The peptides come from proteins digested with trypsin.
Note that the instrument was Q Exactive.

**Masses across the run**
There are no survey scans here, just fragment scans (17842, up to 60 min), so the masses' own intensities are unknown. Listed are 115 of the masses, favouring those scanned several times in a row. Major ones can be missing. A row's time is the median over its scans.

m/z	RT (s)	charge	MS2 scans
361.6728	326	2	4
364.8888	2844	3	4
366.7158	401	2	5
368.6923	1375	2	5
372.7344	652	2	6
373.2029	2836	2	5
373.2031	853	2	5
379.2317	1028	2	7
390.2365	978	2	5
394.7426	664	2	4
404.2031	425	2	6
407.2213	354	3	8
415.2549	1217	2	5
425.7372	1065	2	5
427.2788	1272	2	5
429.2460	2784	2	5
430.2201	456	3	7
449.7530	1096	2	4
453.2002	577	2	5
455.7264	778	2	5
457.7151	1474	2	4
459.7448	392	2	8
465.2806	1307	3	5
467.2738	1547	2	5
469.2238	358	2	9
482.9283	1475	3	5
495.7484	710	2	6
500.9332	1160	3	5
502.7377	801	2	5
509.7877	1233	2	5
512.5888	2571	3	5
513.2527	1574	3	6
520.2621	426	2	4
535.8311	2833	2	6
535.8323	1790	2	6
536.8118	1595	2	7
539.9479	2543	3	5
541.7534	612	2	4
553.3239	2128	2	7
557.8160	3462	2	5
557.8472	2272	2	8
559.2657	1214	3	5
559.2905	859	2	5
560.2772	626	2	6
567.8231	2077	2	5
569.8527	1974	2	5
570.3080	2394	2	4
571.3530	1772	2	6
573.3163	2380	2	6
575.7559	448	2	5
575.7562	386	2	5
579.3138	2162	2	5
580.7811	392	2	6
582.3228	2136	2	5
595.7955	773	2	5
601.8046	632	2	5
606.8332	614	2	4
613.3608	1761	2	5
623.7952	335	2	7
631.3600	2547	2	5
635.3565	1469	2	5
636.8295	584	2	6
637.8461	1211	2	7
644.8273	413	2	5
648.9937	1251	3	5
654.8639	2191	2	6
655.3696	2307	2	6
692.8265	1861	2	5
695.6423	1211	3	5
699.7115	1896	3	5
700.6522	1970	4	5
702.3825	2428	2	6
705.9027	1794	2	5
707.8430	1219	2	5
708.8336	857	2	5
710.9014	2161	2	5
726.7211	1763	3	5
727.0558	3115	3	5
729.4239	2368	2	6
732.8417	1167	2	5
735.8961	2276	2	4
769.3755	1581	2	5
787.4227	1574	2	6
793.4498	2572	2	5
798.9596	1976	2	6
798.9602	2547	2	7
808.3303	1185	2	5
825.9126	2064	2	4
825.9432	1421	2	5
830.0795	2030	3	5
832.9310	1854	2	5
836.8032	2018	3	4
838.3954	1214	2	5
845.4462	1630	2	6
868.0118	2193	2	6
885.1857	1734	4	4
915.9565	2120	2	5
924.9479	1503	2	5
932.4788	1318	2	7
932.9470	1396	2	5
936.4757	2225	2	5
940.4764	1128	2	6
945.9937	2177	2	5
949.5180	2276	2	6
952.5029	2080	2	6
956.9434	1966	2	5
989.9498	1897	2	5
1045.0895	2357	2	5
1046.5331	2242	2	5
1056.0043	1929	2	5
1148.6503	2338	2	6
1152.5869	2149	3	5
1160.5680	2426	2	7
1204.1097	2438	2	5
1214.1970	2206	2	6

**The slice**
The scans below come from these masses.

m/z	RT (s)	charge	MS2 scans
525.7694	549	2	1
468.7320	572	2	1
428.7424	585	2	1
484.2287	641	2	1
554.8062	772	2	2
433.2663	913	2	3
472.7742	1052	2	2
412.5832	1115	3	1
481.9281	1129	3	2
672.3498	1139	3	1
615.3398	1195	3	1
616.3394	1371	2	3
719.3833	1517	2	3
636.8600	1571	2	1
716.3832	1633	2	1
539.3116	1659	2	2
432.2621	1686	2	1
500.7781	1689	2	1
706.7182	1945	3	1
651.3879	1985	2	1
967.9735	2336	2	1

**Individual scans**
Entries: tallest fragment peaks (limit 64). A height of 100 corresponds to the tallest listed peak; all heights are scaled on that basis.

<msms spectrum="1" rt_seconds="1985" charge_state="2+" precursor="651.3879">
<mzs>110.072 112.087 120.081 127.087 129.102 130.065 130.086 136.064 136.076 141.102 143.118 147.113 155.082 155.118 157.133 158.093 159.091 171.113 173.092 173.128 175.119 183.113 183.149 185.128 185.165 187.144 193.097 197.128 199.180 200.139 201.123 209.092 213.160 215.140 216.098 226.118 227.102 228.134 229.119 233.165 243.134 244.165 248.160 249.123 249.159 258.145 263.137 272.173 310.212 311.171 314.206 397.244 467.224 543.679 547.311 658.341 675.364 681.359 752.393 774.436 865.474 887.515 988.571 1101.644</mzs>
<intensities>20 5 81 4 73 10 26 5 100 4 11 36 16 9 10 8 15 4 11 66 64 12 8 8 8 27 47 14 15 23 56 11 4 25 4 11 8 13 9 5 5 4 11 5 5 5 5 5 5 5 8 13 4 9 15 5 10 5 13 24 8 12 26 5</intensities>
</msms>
Interpretation: SLITLVQGLETK, probability 0.99
Peak labels: {"129.10": "y1-H2O", "173.13": "a2", "201.12": "b2", "147.11": "y1", "988.57": "y9", "130.09": "y1-NH3", "774.44": "y7", "547.31": "y5", "397.24": "b4-H2O", "887.52": "y8", "183.11": "b2-H2O", "248.16": "y2", "675.36": "y6", "314.21": "b3", "1101.64": "y10", "658.34": "y6-NH3"}

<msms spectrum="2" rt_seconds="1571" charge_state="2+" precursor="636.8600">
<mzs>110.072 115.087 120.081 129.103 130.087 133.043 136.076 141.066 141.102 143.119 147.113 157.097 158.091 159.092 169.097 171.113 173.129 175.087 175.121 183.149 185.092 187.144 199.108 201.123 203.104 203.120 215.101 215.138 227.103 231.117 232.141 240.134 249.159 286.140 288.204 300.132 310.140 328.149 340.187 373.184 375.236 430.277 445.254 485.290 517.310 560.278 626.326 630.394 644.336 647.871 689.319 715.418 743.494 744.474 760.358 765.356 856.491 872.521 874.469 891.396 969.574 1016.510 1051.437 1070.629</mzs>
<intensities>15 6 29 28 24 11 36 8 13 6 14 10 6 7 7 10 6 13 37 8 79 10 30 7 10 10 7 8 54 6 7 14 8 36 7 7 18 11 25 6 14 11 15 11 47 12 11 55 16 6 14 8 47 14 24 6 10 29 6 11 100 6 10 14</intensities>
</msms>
Interpretation: TTTPEILSAALR, probability 0.98
Peak labels: {"969.57": "y9", "185.09": "b2-H2O", "630.39": "y6", "517.31": "y5", "175.12": "y1", "286.14": "b3-H2O", "872.52": "y8", "340.19": "int(PEI)", "310.14": "int(TPE-H2O)", "1070.63": "y10", "430.28": "y4", "485.29": "y9^2", "328.15": "int(TPE)", "203.10": "b2", "288.20": "y2", "158.09": "y1-NH3"}

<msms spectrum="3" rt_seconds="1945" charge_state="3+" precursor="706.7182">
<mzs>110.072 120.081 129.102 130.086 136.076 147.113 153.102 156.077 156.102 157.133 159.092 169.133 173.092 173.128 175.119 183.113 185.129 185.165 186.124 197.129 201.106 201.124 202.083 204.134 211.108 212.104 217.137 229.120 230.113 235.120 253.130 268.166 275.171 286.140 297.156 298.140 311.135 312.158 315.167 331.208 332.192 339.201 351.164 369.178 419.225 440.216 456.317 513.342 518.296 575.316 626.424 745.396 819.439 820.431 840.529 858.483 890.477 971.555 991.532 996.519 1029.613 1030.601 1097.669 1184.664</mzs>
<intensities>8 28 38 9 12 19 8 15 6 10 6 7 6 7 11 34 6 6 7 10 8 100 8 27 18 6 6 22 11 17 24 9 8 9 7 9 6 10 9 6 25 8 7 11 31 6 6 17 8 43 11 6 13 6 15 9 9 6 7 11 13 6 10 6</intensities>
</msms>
Interpretation: EVTGAFRPGVLTALMGVSGAGK, probability 0.99
Peak labels: {"201.12": "a2", "575.32": "y7", "129.10": "y1-H2O", "419.23": "y5", "120.08": "immonium F", "204.13": "y2", "332.19": "y4", "229.12": "b2", "147.11": "y1", "211.11": "b2-H2O", "819.44": "y9", "230.11": "int(TGA)", "996.52": "b10-H2O", "369.18": "b4-H2O", "157.13": "int(AL-CO)", "312.16": "b3-H2O", "130.09": "y1-NH3", "890.48": "y10", "315.17": "y4-NH3", "275.17": "y3", "518.30": "y6", "991.53": "y11", "186.12": "y2-H2O", "185.13": "int(AL)", "212.10": "int(TGA-H2O)", "440.22": "b5-H2O", "173.09": "int(TA)"}

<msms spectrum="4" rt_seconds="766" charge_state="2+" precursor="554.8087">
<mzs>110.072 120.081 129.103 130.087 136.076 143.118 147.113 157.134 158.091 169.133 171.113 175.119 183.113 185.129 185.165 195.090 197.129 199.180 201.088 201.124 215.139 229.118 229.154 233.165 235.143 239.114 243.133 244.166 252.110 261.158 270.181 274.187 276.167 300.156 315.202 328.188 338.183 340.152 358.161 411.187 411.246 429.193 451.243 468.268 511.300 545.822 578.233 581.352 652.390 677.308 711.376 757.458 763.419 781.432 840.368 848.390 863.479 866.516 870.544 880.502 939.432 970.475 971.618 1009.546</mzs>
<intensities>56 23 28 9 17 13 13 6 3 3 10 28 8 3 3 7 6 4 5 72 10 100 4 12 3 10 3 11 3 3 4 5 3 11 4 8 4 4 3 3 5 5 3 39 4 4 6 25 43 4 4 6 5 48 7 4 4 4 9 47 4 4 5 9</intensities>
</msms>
Interpretation: VEVEAIGHVR, probability 0.99
Peak labels: {"229.12": "b2", "201.12": "a2", "110.07": "immonium H", "781.43": "y7", "880.50": "y8", "652.39": "y6", "468.27": "y4", "175.12": "y1", "581.35": "y5", "143.12": "int(IG-CO)", "300.16": "int(VEA)", "171.11": "int(IG)", "1009.55": "y9", "328.19": "b3", "195.09": "int(GH)", "157.13": "int(AI-CO)", "411.25": "y3", "274.19": "y2", "201.09": "int(EA)", "763.42": "y7-H2O", "340.15": "int(EVE-H2O)", "863.48": "y8-NH3", "185.13": "int(AI)", "158.09": "y1-NH3", "451.24": "y4-NH3", "358.16": "int(EVE)"}

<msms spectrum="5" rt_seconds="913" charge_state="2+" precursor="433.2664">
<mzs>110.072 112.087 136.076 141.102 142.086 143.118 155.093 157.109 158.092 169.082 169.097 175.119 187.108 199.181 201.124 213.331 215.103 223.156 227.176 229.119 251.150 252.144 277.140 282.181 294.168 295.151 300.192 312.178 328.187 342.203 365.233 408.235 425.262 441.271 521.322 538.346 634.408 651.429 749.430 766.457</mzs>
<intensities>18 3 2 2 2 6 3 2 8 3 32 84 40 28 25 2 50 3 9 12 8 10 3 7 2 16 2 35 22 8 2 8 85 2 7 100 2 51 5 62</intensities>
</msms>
Interpretation: VDILLHR, probability 0.99
Peak labels: {"538.35": "y4", "425.26": "y3", "175.12": "y1", "766.46": "y6", "651.43": "y5", "215.10": "b2", "187.11": "a2", "312.18": "y2", "199.18": "int(IL-CO)", "201.12": "int(DI-CO)", "328.19": "b3", "110.07": "immonium H", "295.15": "y2-NH3", "229.12": "int(DI)", "227.18": "int(IL)", "342.20": "int(DIL)", "408.24": "y3-NH3", "158.09": "y1-NH3", "251.15": "int(LH)", "521.32": "y4-NH3", "749.43": "y6-NH3", "223.16": "int(LH-CO)", "112.09": "immonium R-NH3", "300.19": "a3", "441.27": "b4", "294.17": "y2-H2O", "157.11": "y1-H2O", "634.41": "y5-NH3"}

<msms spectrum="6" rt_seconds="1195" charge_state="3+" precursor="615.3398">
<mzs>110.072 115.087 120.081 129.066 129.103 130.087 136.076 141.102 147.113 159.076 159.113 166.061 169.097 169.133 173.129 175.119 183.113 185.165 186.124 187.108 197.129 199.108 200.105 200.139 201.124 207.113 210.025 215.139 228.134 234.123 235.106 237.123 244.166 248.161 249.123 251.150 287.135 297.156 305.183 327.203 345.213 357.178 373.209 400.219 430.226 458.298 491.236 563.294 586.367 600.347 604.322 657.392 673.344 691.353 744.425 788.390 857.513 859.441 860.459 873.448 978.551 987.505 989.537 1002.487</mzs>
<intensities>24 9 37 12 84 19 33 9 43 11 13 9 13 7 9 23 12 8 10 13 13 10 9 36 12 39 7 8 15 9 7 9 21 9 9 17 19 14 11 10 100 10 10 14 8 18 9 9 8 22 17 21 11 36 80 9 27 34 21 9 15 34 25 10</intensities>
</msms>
Interpretation: AGPGAHLSPAEIVAQLPSK selected as M+1, probability 0.75
Peak labels: {"129.10": "y1-H2O", "147.11": "y1", "691.35": "b8", "859.44": "b10", "110.07": "immonium H", "130.09": "y1-NH3", "604.32": "b7", "129.07": "b2", "673.34": "b8-H2O", "491.24": "b6", "430.23": "b10^2"}

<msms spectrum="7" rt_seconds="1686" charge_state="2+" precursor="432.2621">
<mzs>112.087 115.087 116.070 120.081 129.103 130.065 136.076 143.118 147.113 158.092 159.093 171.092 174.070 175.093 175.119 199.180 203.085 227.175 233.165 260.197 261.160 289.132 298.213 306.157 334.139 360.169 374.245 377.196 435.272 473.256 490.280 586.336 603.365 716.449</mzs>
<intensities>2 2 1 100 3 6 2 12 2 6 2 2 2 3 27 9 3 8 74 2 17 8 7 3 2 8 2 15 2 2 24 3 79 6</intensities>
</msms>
Interpretation: FILLAMR, probability 0.95
Peak labels: {"120.08": "immonium F", "603.37": "y5", "233.17": "a2", "175.12": "y1", "490.28": "y4", "261.16": "b2", "377.20": "y3", "199.18": "int(IL-CO)", "227.18": "int(IL)", "289.13": "y2-NH3", "360.17": "y3-NH3", "298.21": "int(LLA)", "716.45": "y6", "158.09": "y1-NH3", "203.09": "int(AM)", "586.34": "y5-NH3", "306.16": "y2", "112.09": "immonium R-NH3", "473.26": "y4-NH3", "374.25": "b3"}

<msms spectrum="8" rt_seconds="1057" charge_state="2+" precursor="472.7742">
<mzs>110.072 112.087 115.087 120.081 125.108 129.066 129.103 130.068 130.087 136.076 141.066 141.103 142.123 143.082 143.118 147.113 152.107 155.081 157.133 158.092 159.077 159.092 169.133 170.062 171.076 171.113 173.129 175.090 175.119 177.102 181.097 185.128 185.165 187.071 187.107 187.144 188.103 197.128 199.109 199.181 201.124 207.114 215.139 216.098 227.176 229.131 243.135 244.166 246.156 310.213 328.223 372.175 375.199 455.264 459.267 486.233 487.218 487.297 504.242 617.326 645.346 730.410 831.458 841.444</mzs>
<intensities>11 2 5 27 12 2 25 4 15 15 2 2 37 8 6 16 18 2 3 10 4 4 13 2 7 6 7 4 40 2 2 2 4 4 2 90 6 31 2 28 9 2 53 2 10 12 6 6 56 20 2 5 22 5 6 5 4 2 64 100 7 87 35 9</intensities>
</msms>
Interpretation: LTIIEEAR, probability 0.99
Peak labels: {"617.33": "y5", "187.14": "a2", "730.41": "y6", "504.24": "y4", "246.16": "y2", "215.14": "b2", "175.12": "y1", "831.46": "y7", "197.13": "b2-H2O", "199.18": "int(II-CO)", "375.20": "y3", "310.21": "b3-H2O", "229.13": "y2-NH3", "227.18": "int(II)", "158.09": "y1-NH3", "243.14": "int(IE)", "486.23": "y4-H2O", "372.18": "int(IEE)", "487.22": "y4-NH3", "112.09": "immonium R-NH3", "328.22": "b3"}

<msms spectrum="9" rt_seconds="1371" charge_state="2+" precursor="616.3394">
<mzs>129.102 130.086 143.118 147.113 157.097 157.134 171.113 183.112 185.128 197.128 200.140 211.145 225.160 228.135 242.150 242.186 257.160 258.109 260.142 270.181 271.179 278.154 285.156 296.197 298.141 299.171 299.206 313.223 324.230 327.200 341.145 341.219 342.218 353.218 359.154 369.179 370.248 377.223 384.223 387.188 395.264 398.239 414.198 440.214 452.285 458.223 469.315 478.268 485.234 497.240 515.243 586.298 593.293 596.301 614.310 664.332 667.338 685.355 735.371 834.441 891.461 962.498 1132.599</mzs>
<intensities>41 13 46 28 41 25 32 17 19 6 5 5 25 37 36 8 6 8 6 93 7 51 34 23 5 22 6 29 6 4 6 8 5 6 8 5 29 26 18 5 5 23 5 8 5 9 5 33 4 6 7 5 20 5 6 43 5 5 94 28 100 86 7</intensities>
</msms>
Interpretation: VGIAGVAADTVMK, probability 0.99
Peak labels: {"891.46": "y9", "735.37": "y7", "270.18": "b3", "962.50": "y10", "278.15": "y2", "143.12": "int(GI-CO)", "664.33": "y6", "157.10": "b2", "129.10": "a2", "228.14": "int(AGV)", "242.15": "int(GIA)", "478.27": "y4", "171.11": "int(GI)", "313.22": "a4", "370.25": "a5", "147.11": "y1", "834.44": "y8", "377.22": "y3", "157.13": "int(IA-CO)", "398.24": "b5", "299.17": "int(GIAG)", "593.29": "y5", "185.13": "int(IA)", "130.09": "y1-NH3", "341.22": "b4", "258.11": "int(AAD)", "242.19": "a3", "359.15": "int(AADT)", "1132.60": "y12", "260.14": "y2-H2O", "387.19": "int(ADTV)"}

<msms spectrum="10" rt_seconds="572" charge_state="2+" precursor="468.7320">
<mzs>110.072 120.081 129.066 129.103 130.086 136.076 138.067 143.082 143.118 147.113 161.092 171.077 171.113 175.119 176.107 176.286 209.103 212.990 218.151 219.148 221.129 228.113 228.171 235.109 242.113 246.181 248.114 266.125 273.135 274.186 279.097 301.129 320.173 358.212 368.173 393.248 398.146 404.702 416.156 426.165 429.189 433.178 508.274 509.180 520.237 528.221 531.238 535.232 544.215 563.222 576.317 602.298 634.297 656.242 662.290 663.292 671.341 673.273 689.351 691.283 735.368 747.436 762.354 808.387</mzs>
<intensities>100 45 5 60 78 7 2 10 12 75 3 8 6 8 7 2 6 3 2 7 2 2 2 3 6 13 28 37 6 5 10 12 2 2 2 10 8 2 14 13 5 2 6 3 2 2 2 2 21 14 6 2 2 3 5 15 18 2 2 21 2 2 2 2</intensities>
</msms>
Interpretation: GAHYDFVK, probability 0.99
Peak labels: {"110.07": "immonium H", "130.09": "y1-NH3", "147.11": "y1", "129.10": "y1-H2O", "120.08": "immonium F", "266.13": "b3", "248.11": "b3-H2O", "544.22": "b5", "691.28": "b6", "671.34": "y5", "663.29": "a6", "416.16": "int(HYD)", "563.22": "int(HYDF)", "246.18": "y2", "426.17": "int(YDF)", "301.13": "int(HY)", "393.25": "y3", "279.10": "int(YD)", "136.08": "immonium Y", "209.10": "int(AH)", "273.14": "int(HY-CO)", "508.27": "y4", "429.19": "b4", "129.07": "b2", "404.70": "y6^2", "673.27": "b6-H2O", "228.17": "y2-H2O"}

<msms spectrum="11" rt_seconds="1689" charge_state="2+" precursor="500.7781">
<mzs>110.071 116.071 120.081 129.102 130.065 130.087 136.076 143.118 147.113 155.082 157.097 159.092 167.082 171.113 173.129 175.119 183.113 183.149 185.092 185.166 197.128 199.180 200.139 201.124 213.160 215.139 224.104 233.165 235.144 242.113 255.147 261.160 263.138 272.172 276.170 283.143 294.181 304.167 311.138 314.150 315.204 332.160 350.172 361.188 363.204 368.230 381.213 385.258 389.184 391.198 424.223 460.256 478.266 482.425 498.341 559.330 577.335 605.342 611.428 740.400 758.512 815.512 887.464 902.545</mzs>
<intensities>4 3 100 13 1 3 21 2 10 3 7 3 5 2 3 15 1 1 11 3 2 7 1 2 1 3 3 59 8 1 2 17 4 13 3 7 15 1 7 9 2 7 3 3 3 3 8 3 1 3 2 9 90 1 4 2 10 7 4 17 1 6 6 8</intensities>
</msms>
Interpretation: LFYVPSFK, probability 0.99
Peak labels: {"120.08": "immonium F", "478.27": "y4", "233.17": "a2", "136.08": "immonium Y", "261.16": "b2", "740.40": "y6", "294.18": "y2", "129.10": "y1-H2O", "185.09": "int(PS)", "147.11": "y1", "577.34": "y5", "314.15": "int(PSF-H2O)", "460.26": "y4-H2O", "381.21": "y3", "235.14": "int(YV-CO)", "332.16": "int(PSF)", "283.14": "int(FY-CO)", "157.10": "int(PS-CO)", "311.14": "int(FY)", "887.46": "y7", "167.08": "int(PS-H2O)", "263.14": "int(YV)", "130.09": "y1-NH3", "276.17": "y2-H2O", "363.20": "y3-H2O", "197.13": "int(VP)", "424.22": "b3"}

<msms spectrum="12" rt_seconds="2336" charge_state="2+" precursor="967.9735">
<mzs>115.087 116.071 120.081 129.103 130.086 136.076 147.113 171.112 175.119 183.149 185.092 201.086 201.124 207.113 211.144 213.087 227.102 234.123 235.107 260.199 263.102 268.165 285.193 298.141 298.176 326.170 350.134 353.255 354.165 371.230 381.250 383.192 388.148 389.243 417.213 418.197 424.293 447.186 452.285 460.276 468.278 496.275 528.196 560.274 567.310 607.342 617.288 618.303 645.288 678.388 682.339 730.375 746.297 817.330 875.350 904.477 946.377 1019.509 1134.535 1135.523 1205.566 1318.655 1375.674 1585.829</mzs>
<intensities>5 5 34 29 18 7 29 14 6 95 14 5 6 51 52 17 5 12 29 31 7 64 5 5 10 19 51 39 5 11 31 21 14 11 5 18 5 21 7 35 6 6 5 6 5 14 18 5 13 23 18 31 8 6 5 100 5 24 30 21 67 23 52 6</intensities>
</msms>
Interpretation: none found

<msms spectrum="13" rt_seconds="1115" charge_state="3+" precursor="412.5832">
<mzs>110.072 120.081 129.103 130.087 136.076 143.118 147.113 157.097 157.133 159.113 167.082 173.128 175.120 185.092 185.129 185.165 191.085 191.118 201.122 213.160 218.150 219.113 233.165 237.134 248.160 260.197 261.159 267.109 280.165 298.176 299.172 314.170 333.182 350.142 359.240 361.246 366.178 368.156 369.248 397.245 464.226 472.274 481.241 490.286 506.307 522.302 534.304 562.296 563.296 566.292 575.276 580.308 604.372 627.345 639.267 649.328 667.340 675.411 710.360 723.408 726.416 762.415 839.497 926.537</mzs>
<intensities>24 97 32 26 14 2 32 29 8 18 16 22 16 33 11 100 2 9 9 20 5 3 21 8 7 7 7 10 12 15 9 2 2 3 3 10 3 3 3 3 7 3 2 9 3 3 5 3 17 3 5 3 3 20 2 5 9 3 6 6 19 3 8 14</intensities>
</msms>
Interpretation: VLPSIVHETLK, probability 0.99
Peak labels: {"185.17": "a2", "147.11": "y1", "129.10": "y1-H2O", "130.09": "y1-NH3", "110.07": "immonium H", "627.35": "y5", "213.16": "b2", "726.42": "y6", "298.18": "int(LPS)", "926.54": "y8", "280.17": "int(LPS-H2O)", "361.25": "y3", "490.29": "y4", "237.13": "y4-NH3^2", "839.50": "y7", "260.20": "y2", "534.30": "int(PSIVH)", "472.27": "y4-H2O", "366.18": "int(VHE)", "397.25": "b4", "368.16": "int(HET)", "369.25": "a4", "481.24": "int(HETL)"}

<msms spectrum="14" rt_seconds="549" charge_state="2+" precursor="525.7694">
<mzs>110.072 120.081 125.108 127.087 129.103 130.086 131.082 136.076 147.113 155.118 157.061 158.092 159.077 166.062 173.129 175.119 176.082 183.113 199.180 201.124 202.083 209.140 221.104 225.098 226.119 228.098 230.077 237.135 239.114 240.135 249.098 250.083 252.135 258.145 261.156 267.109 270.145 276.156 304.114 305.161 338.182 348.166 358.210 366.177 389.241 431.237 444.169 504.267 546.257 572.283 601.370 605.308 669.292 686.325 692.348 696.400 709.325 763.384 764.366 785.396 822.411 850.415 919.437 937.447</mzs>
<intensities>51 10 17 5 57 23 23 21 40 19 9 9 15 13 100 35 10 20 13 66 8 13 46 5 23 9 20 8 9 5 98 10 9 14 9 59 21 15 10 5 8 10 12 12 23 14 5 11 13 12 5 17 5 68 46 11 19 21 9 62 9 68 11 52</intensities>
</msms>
Interpretation: LSSASTDLEK, probability 0.99
Peak labels: {"173.13": "a2", "850.42": "y8", "201.12": "b2", "129.10": "y1-H2O", "937.45": "y9", "692.35": "y6", "147.11": "y1", "389.24": "y3", "130.09": "y1-NH3", "270.15": "b3-H2O", "763.38": "y7", "183.11": "b2-H2O", "276.16": "y2", "258.15": "y2-H2O", "919.44": "y9-H2O", "504.27": "y4", "304.11": "int(STD)"}

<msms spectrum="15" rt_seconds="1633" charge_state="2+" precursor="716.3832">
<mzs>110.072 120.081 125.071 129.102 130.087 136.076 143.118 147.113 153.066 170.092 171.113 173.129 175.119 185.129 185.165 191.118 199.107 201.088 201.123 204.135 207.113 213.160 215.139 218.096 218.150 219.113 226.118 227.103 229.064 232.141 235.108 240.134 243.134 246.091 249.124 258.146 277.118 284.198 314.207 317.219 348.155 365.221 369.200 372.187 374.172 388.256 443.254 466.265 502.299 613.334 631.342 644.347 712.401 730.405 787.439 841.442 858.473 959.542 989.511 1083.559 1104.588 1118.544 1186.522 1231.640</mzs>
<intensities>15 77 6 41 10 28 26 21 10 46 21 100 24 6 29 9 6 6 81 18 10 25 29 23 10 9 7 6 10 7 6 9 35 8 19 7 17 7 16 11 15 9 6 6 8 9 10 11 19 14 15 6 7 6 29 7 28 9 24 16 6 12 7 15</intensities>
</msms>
Interpretation: TVLEMAGVENALGK, probability 0.90
Peak labels: {"173.13": "a2", "201.12": "b2", "129.10": "y1-H2O", "787.44": "y8", "858.47": "y9", "989.51": "y10", "147.11": "y1", "502.30": "y5", "204.14": "y2", "314.21": "b3", "631.34": "y6", "1231.64": "y12", "613.33": "y6-H2O", "1118.54": "y11", "317.22": "y3", "130.09": "y1-NH3", "443.25": "b4", "388.26": "y4", "374.17": "int(LEM)", "841.44": "y9-NH3", "712.40": "y7-H2O", "730.41": "y7"}

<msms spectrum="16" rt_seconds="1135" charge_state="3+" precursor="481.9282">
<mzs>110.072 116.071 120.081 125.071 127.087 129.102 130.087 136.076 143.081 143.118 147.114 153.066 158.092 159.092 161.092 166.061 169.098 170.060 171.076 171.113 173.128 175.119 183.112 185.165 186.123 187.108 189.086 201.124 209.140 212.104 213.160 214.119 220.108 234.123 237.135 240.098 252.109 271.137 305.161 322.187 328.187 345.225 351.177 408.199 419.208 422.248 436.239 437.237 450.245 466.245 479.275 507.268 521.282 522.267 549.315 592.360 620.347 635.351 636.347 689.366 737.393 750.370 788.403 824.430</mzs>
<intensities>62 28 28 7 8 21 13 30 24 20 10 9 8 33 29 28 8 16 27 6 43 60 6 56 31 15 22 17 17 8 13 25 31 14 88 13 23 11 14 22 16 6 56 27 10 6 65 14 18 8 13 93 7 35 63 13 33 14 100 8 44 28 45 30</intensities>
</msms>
Interpretation: VHNVGISTSLNFR, probability 0.99
Peak labels: {"636.35": "y5", "507.27": "b5", "237.14": "b2", "549.32": "y4", "110.07": "immonium H", "175.12": "y1", "351.18": "b3", "737.39": "y6", "173.13": "int(IS-CO)", "620.35": "b6", "186.12": "int(NV-CO)", "824.43": "y7", "161.09": "int(ST-CO)", "120.08": "immonium F", "171.08": "int(ST-H2O)", "408.20": "int(HNVG)", "214.12": "int(NV)", "252.11": "int(HN)", "189.09": "int(ST)", "322.19": "y2", "143.12": "int(GI-CO)", "450.25": "b4", "201.12": "int(IS)", "209.14": "a2", "305.16": "y2-NH3", "479.28": "a5", "592.36": "a6", "419.21": "y3-NH3", "689.37": "b7-H2O", "158.09": "y1-NH3", "422.25": "a4", "171.11": "int(GI)", "183.11": "int(IS-H2O)"}

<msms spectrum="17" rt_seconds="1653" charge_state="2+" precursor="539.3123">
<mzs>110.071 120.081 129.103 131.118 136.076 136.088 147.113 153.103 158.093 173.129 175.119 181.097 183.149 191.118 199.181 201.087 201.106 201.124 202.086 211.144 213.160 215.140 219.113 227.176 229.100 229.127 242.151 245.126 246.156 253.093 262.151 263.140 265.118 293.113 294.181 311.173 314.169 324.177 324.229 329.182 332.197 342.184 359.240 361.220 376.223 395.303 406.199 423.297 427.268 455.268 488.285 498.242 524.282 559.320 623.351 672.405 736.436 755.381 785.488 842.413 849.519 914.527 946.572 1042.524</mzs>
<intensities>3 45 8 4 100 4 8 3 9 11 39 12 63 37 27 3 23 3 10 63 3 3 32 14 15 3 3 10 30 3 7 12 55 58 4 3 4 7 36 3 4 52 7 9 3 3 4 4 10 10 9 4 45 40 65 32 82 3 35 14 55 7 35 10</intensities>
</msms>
Interpretation: LPMLVYVSR, probability 0.99
Peak labels: {"136.08": "immonium Y", "736.44": "y6", "623.35": "y5", "183.15": "a2", "211.14": "b2", "342.18": "b3", "524.28": "y4", "175.12": "y1", "201.11": "int(PM-CO)", "229.10": "int(PM)", "263.14": "int(VY)", "245.13": "y2-NH3", "455.27": "b4", "158.09": "y1-NH3", "361.22": "y3", "262.15": "y2", "324.18": "b3-H2O", "213.16": "int(LV)", "376.22": "int(LVY)"}

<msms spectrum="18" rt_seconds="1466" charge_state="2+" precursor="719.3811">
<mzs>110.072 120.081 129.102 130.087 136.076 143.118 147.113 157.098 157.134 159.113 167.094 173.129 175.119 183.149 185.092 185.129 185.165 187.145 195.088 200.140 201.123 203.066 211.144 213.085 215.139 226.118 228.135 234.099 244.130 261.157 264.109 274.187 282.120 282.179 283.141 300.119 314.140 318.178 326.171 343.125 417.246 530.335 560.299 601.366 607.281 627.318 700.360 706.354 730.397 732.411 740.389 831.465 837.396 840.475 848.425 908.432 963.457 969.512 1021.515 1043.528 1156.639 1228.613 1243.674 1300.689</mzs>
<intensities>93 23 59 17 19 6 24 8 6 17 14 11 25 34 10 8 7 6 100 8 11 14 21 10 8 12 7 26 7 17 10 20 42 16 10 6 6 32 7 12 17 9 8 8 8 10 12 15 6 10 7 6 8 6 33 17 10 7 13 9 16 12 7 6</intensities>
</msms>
Interpretation: HGSPDIVMALVGNK, probability 0.99
Peak labels: {"195.09": "b2", "110.07": "immonium H", "129.10": "y1-H2O", "282.12": "b3", "318.18": "y3", "147.11": "y1", "417.25": "y4", "908.43": "b9", "130.09": "y1-NH3", "261.16": "y2", "1156.64": "y11", "706.35": "b7", "167.09": "a2", "1021.52": "b10", "264.11": "b3-H2O", "213.09": "int(PD)", "185.09": "int(SP)", "732.41": "y7", "627.32": "int(PDIVMA)", "530.34": "y5", "837.40": "b8", "607.28": "b6", "185.13": "int(AL)", "601.37": "y6", "157.10": "int(VG)", "244.13": "y2-NH3", "326.17": "int(PDI)", "1243.67": "y12", "1300.69": "y13", "157.13": "int(AL-CO)", "300.12": "int(SPD)"}

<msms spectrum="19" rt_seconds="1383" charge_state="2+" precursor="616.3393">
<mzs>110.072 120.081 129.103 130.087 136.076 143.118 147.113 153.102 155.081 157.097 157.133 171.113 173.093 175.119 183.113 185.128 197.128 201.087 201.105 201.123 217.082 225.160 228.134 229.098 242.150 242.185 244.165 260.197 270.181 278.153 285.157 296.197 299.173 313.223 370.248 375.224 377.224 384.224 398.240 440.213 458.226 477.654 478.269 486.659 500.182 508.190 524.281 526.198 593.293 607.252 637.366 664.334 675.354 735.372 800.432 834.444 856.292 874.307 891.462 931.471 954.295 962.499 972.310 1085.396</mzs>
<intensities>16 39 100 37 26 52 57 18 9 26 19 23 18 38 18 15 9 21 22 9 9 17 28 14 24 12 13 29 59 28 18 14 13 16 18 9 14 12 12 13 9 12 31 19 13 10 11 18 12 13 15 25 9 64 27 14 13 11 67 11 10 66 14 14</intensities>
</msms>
Same precursor as scan 9 and at about the same time. The peaks in common include that scan's y3, y4, y5, y6, y7, y8, y9 and y10.
Interpretation: VGIAGVAADTVMK, probability 0.99
Peak labels: {"129.10": "a2", "891.46": "y9", "962.50": "y10", "735.37": "y7", "270.18": "b3", "147.11": "y1", "143.12": "int(GI-CO)", "130.09": "y1-NH3", "478.27": "y4", "278.15": "y2", "228.13": "int(AGV)", "157.10": "b2", "664.33": "y6", "242.15": "int(GIA)", "171.11": "int(GI)", "157.13": "int(IA-CO)", "183.11": "int(TV-H2O)", "370.25": "a5", "185.13": "int(IA)", "377.22": "y3", "834.44": "y8", "299.17": "int(GIAG)", "242.19": "a3", "593.29": "y5", "398.24": "b5", "217.08": "int(DT)", "201.12": "int(TV)"}

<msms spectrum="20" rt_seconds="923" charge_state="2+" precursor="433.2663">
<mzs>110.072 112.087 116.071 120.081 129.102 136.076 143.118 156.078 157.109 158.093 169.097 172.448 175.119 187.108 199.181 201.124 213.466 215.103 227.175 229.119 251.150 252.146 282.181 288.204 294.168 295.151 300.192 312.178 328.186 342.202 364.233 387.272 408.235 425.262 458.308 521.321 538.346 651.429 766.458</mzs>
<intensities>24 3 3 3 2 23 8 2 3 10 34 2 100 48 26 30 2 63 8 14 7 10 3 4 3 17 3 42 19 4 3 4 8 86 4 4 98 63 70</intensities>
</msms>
Same precursor as scan 5 and at about the same time. Recurring here: scan 5's b2, b3, y1, y2, y3, y4, y5 and y6.
Interpretation: VDILLHR, probability 0.99
Peak labels: {"175.12": "y1", "538.35": "y4", "425.26": "y3", "766.46": "y6", "651.43": "y5", "215.10": "b2", "187.11": "a2", "312.18": "y2", "201.12": "int(DI-CO)", "199.18": "int(IL-CO)", "110.07": "immonium H", "328.19": "b3", "295.15": "y2-NH3", "229.12": "int(DI)", "158.09": "y1-NH3", "227.18": "int(IL)", "408.24": "y3-NH3", "251.15": "int(LH)", "342.20": "int(DIL)", "521.32": "y4-NH3", "300.19": "a3", "364.23": "int(LLH)", "157.11": "y1-H2O", "112.09": "immonium R-NH3", "294.17": "y2-H2O"}

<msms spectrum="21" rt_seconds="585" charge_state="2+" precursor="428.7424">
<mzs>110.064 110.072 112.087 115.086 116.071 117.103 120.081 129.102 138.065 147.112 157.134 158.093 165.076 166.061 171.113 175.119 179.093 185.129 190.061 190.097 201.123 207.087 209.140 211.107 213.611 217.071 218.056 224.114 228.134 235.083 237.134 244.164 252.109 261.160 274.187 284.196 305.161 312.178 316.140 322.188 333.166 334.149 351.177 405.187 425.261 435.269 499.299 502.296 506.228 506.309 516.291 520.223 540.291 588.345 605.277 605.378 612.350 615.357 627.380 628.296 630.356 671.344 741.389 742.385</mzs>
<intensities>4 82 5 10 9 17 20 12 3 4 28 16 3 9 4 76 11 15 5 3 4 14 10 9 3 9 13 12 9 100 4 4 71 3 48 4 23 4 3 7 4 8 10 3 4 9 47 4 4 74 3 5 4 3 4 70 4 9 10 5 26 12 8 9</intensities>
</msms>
Interpretation: NHVALFR, probability 0.99
Peak labels: {"235.08": "b2-NH3", "110.07": "immonium H", "175.12": "y1", "506.31": "y4", "252.11": "b2", "605.38": "y5", "157.13": "int(AL-CO)", "305.16": "y2-NH3", "120.08": "immonium F", "158.09": "y1-NH3", "185.13": "int(AL)", "224.11": "a2", "351.18": "b3", "209.14": "int(HV-CO)", "435.27": "y3", "334.15": "b3-NH3", "322.19": "y2", "112.09": "immonium R-NH3", "237.13": "int(HV)", "171.11": "int(VA)", "333.17": "b3-H2O", "284.20": "int(VAL)", "405.19": "b4-NH3", "261.16": "int(LF)", "588.35": "y5-NH3"}

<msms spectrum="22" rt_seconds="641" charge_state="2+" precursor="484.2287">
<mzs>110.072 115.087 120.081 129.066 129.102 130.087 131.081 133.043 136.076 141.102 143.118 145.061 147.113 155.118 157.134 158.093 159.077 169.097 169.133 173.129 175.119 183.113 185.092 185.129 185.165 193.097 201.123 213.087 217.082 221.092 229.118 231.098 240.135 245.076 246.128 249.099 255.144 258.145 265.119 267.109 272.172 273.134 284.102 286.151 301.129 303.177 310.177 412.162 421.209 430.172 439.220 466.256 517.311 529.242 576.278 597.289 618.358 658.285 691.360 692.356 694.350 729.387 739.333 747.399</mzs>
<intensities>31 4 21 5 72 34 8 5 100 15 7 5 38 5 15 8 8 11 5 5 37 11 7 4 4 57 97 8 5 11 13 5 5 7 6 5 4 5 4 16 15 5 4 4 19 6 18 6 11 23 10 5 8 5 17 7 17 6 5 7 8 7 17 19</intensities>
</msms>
Interpretation: DLYHEYK, probability 0.99
Peak labels: {"136.08": "immonium Y", "201.12": "a2", "129.10": "y1-H2O", "147.11": "y1", "130.09": "y1-NH3", "110.07": "immonium H", "430.17": "int(YHE)", "301.13": "int(YH)", "310.18": "y2", "576.28": "y4", "739.33": "y5", "267.11": "int(HE)", "229.12": "b2", "421.21": "y3-H2O", "439.22": "y3", "412.16": "int(YHE-H2O)", "658.29": "b5", "273.13": "int(YH-CO)", "529.24": "b4", "249.10": "int(HE-H2O)"}

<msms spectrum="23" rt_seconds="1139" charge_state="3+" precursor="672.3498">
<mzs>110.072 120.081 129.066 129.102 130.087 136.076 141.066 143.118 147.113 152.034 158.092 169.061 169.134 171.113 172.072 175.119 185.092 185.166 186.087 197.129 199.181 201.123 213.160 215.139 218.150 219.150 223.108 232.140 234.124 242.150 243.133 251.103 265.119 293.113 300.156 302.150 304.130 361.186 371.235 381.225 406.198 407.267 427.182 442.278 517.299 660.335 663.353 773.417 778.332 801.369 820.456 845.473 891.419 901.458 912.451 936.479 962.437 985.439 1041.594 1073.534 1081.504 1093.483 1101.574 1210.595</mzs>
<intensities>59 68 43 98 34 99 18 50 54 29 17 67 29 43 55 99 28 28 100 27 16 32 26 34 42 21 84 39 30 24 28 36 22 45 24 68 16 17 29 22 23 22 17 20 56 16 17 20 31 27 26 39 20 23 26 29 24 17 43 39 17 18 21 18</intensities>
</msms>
Interpretation: GQYEIVIHHYIQQGEAK selected as M+2, probability 0.99
Peak labels: {"186.09": "b2", "136.08": "immonium Y", "129.10": "y1-H2O", "169.06": "b2-NH3", "110.07": "immonium H", "147.11": "y1", "218.15": "y2", "1073.53": "y9", "130.09": "y1-NH3", "201.12": "y2-NH3", "936.48": "y8", "406.20": "int(YEI)", "773.42": "y7", "1210.60": "y10", "158.09": "a2", "660.34": "y6"}

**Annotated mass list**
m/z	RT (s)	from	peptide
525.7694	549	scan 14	LSSASTDLEK
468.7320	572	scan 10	GAHYDFVK
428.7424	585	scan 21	NHVALFR
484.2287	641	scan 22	DLYHEYK
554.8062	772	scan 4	VEVEAIGHVR
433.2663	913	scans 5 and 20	VDILLHR
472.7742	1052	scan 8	LTIIEEAR
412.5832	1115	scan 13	VLPSIVHETLK
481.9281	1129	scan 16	VHNVGISTSLNFR
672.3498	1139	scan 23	GQYEIVIHHYIQQGEAK selected as M+2
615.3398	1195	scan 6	AGPGAHLSPAEIVAQLPSK selected as M+1 (uncertain)
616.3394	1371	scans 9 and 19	VGIAGVAADTVMK
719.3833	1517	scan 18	HGSPDIVMALVGNK
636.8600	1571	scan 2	TTTPEILSAALR
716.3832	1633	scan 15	TVLEMAGVENALGK
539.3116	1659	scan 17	LPMLVYVSR
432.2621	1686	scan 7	FILLAMR
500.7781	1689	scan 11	LFYVPSFK
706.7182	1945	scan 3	EVTGAFRPGVLTALMGVSGAGK
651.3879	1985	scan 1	SLITLVQGLETK
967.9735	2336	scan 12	not assigned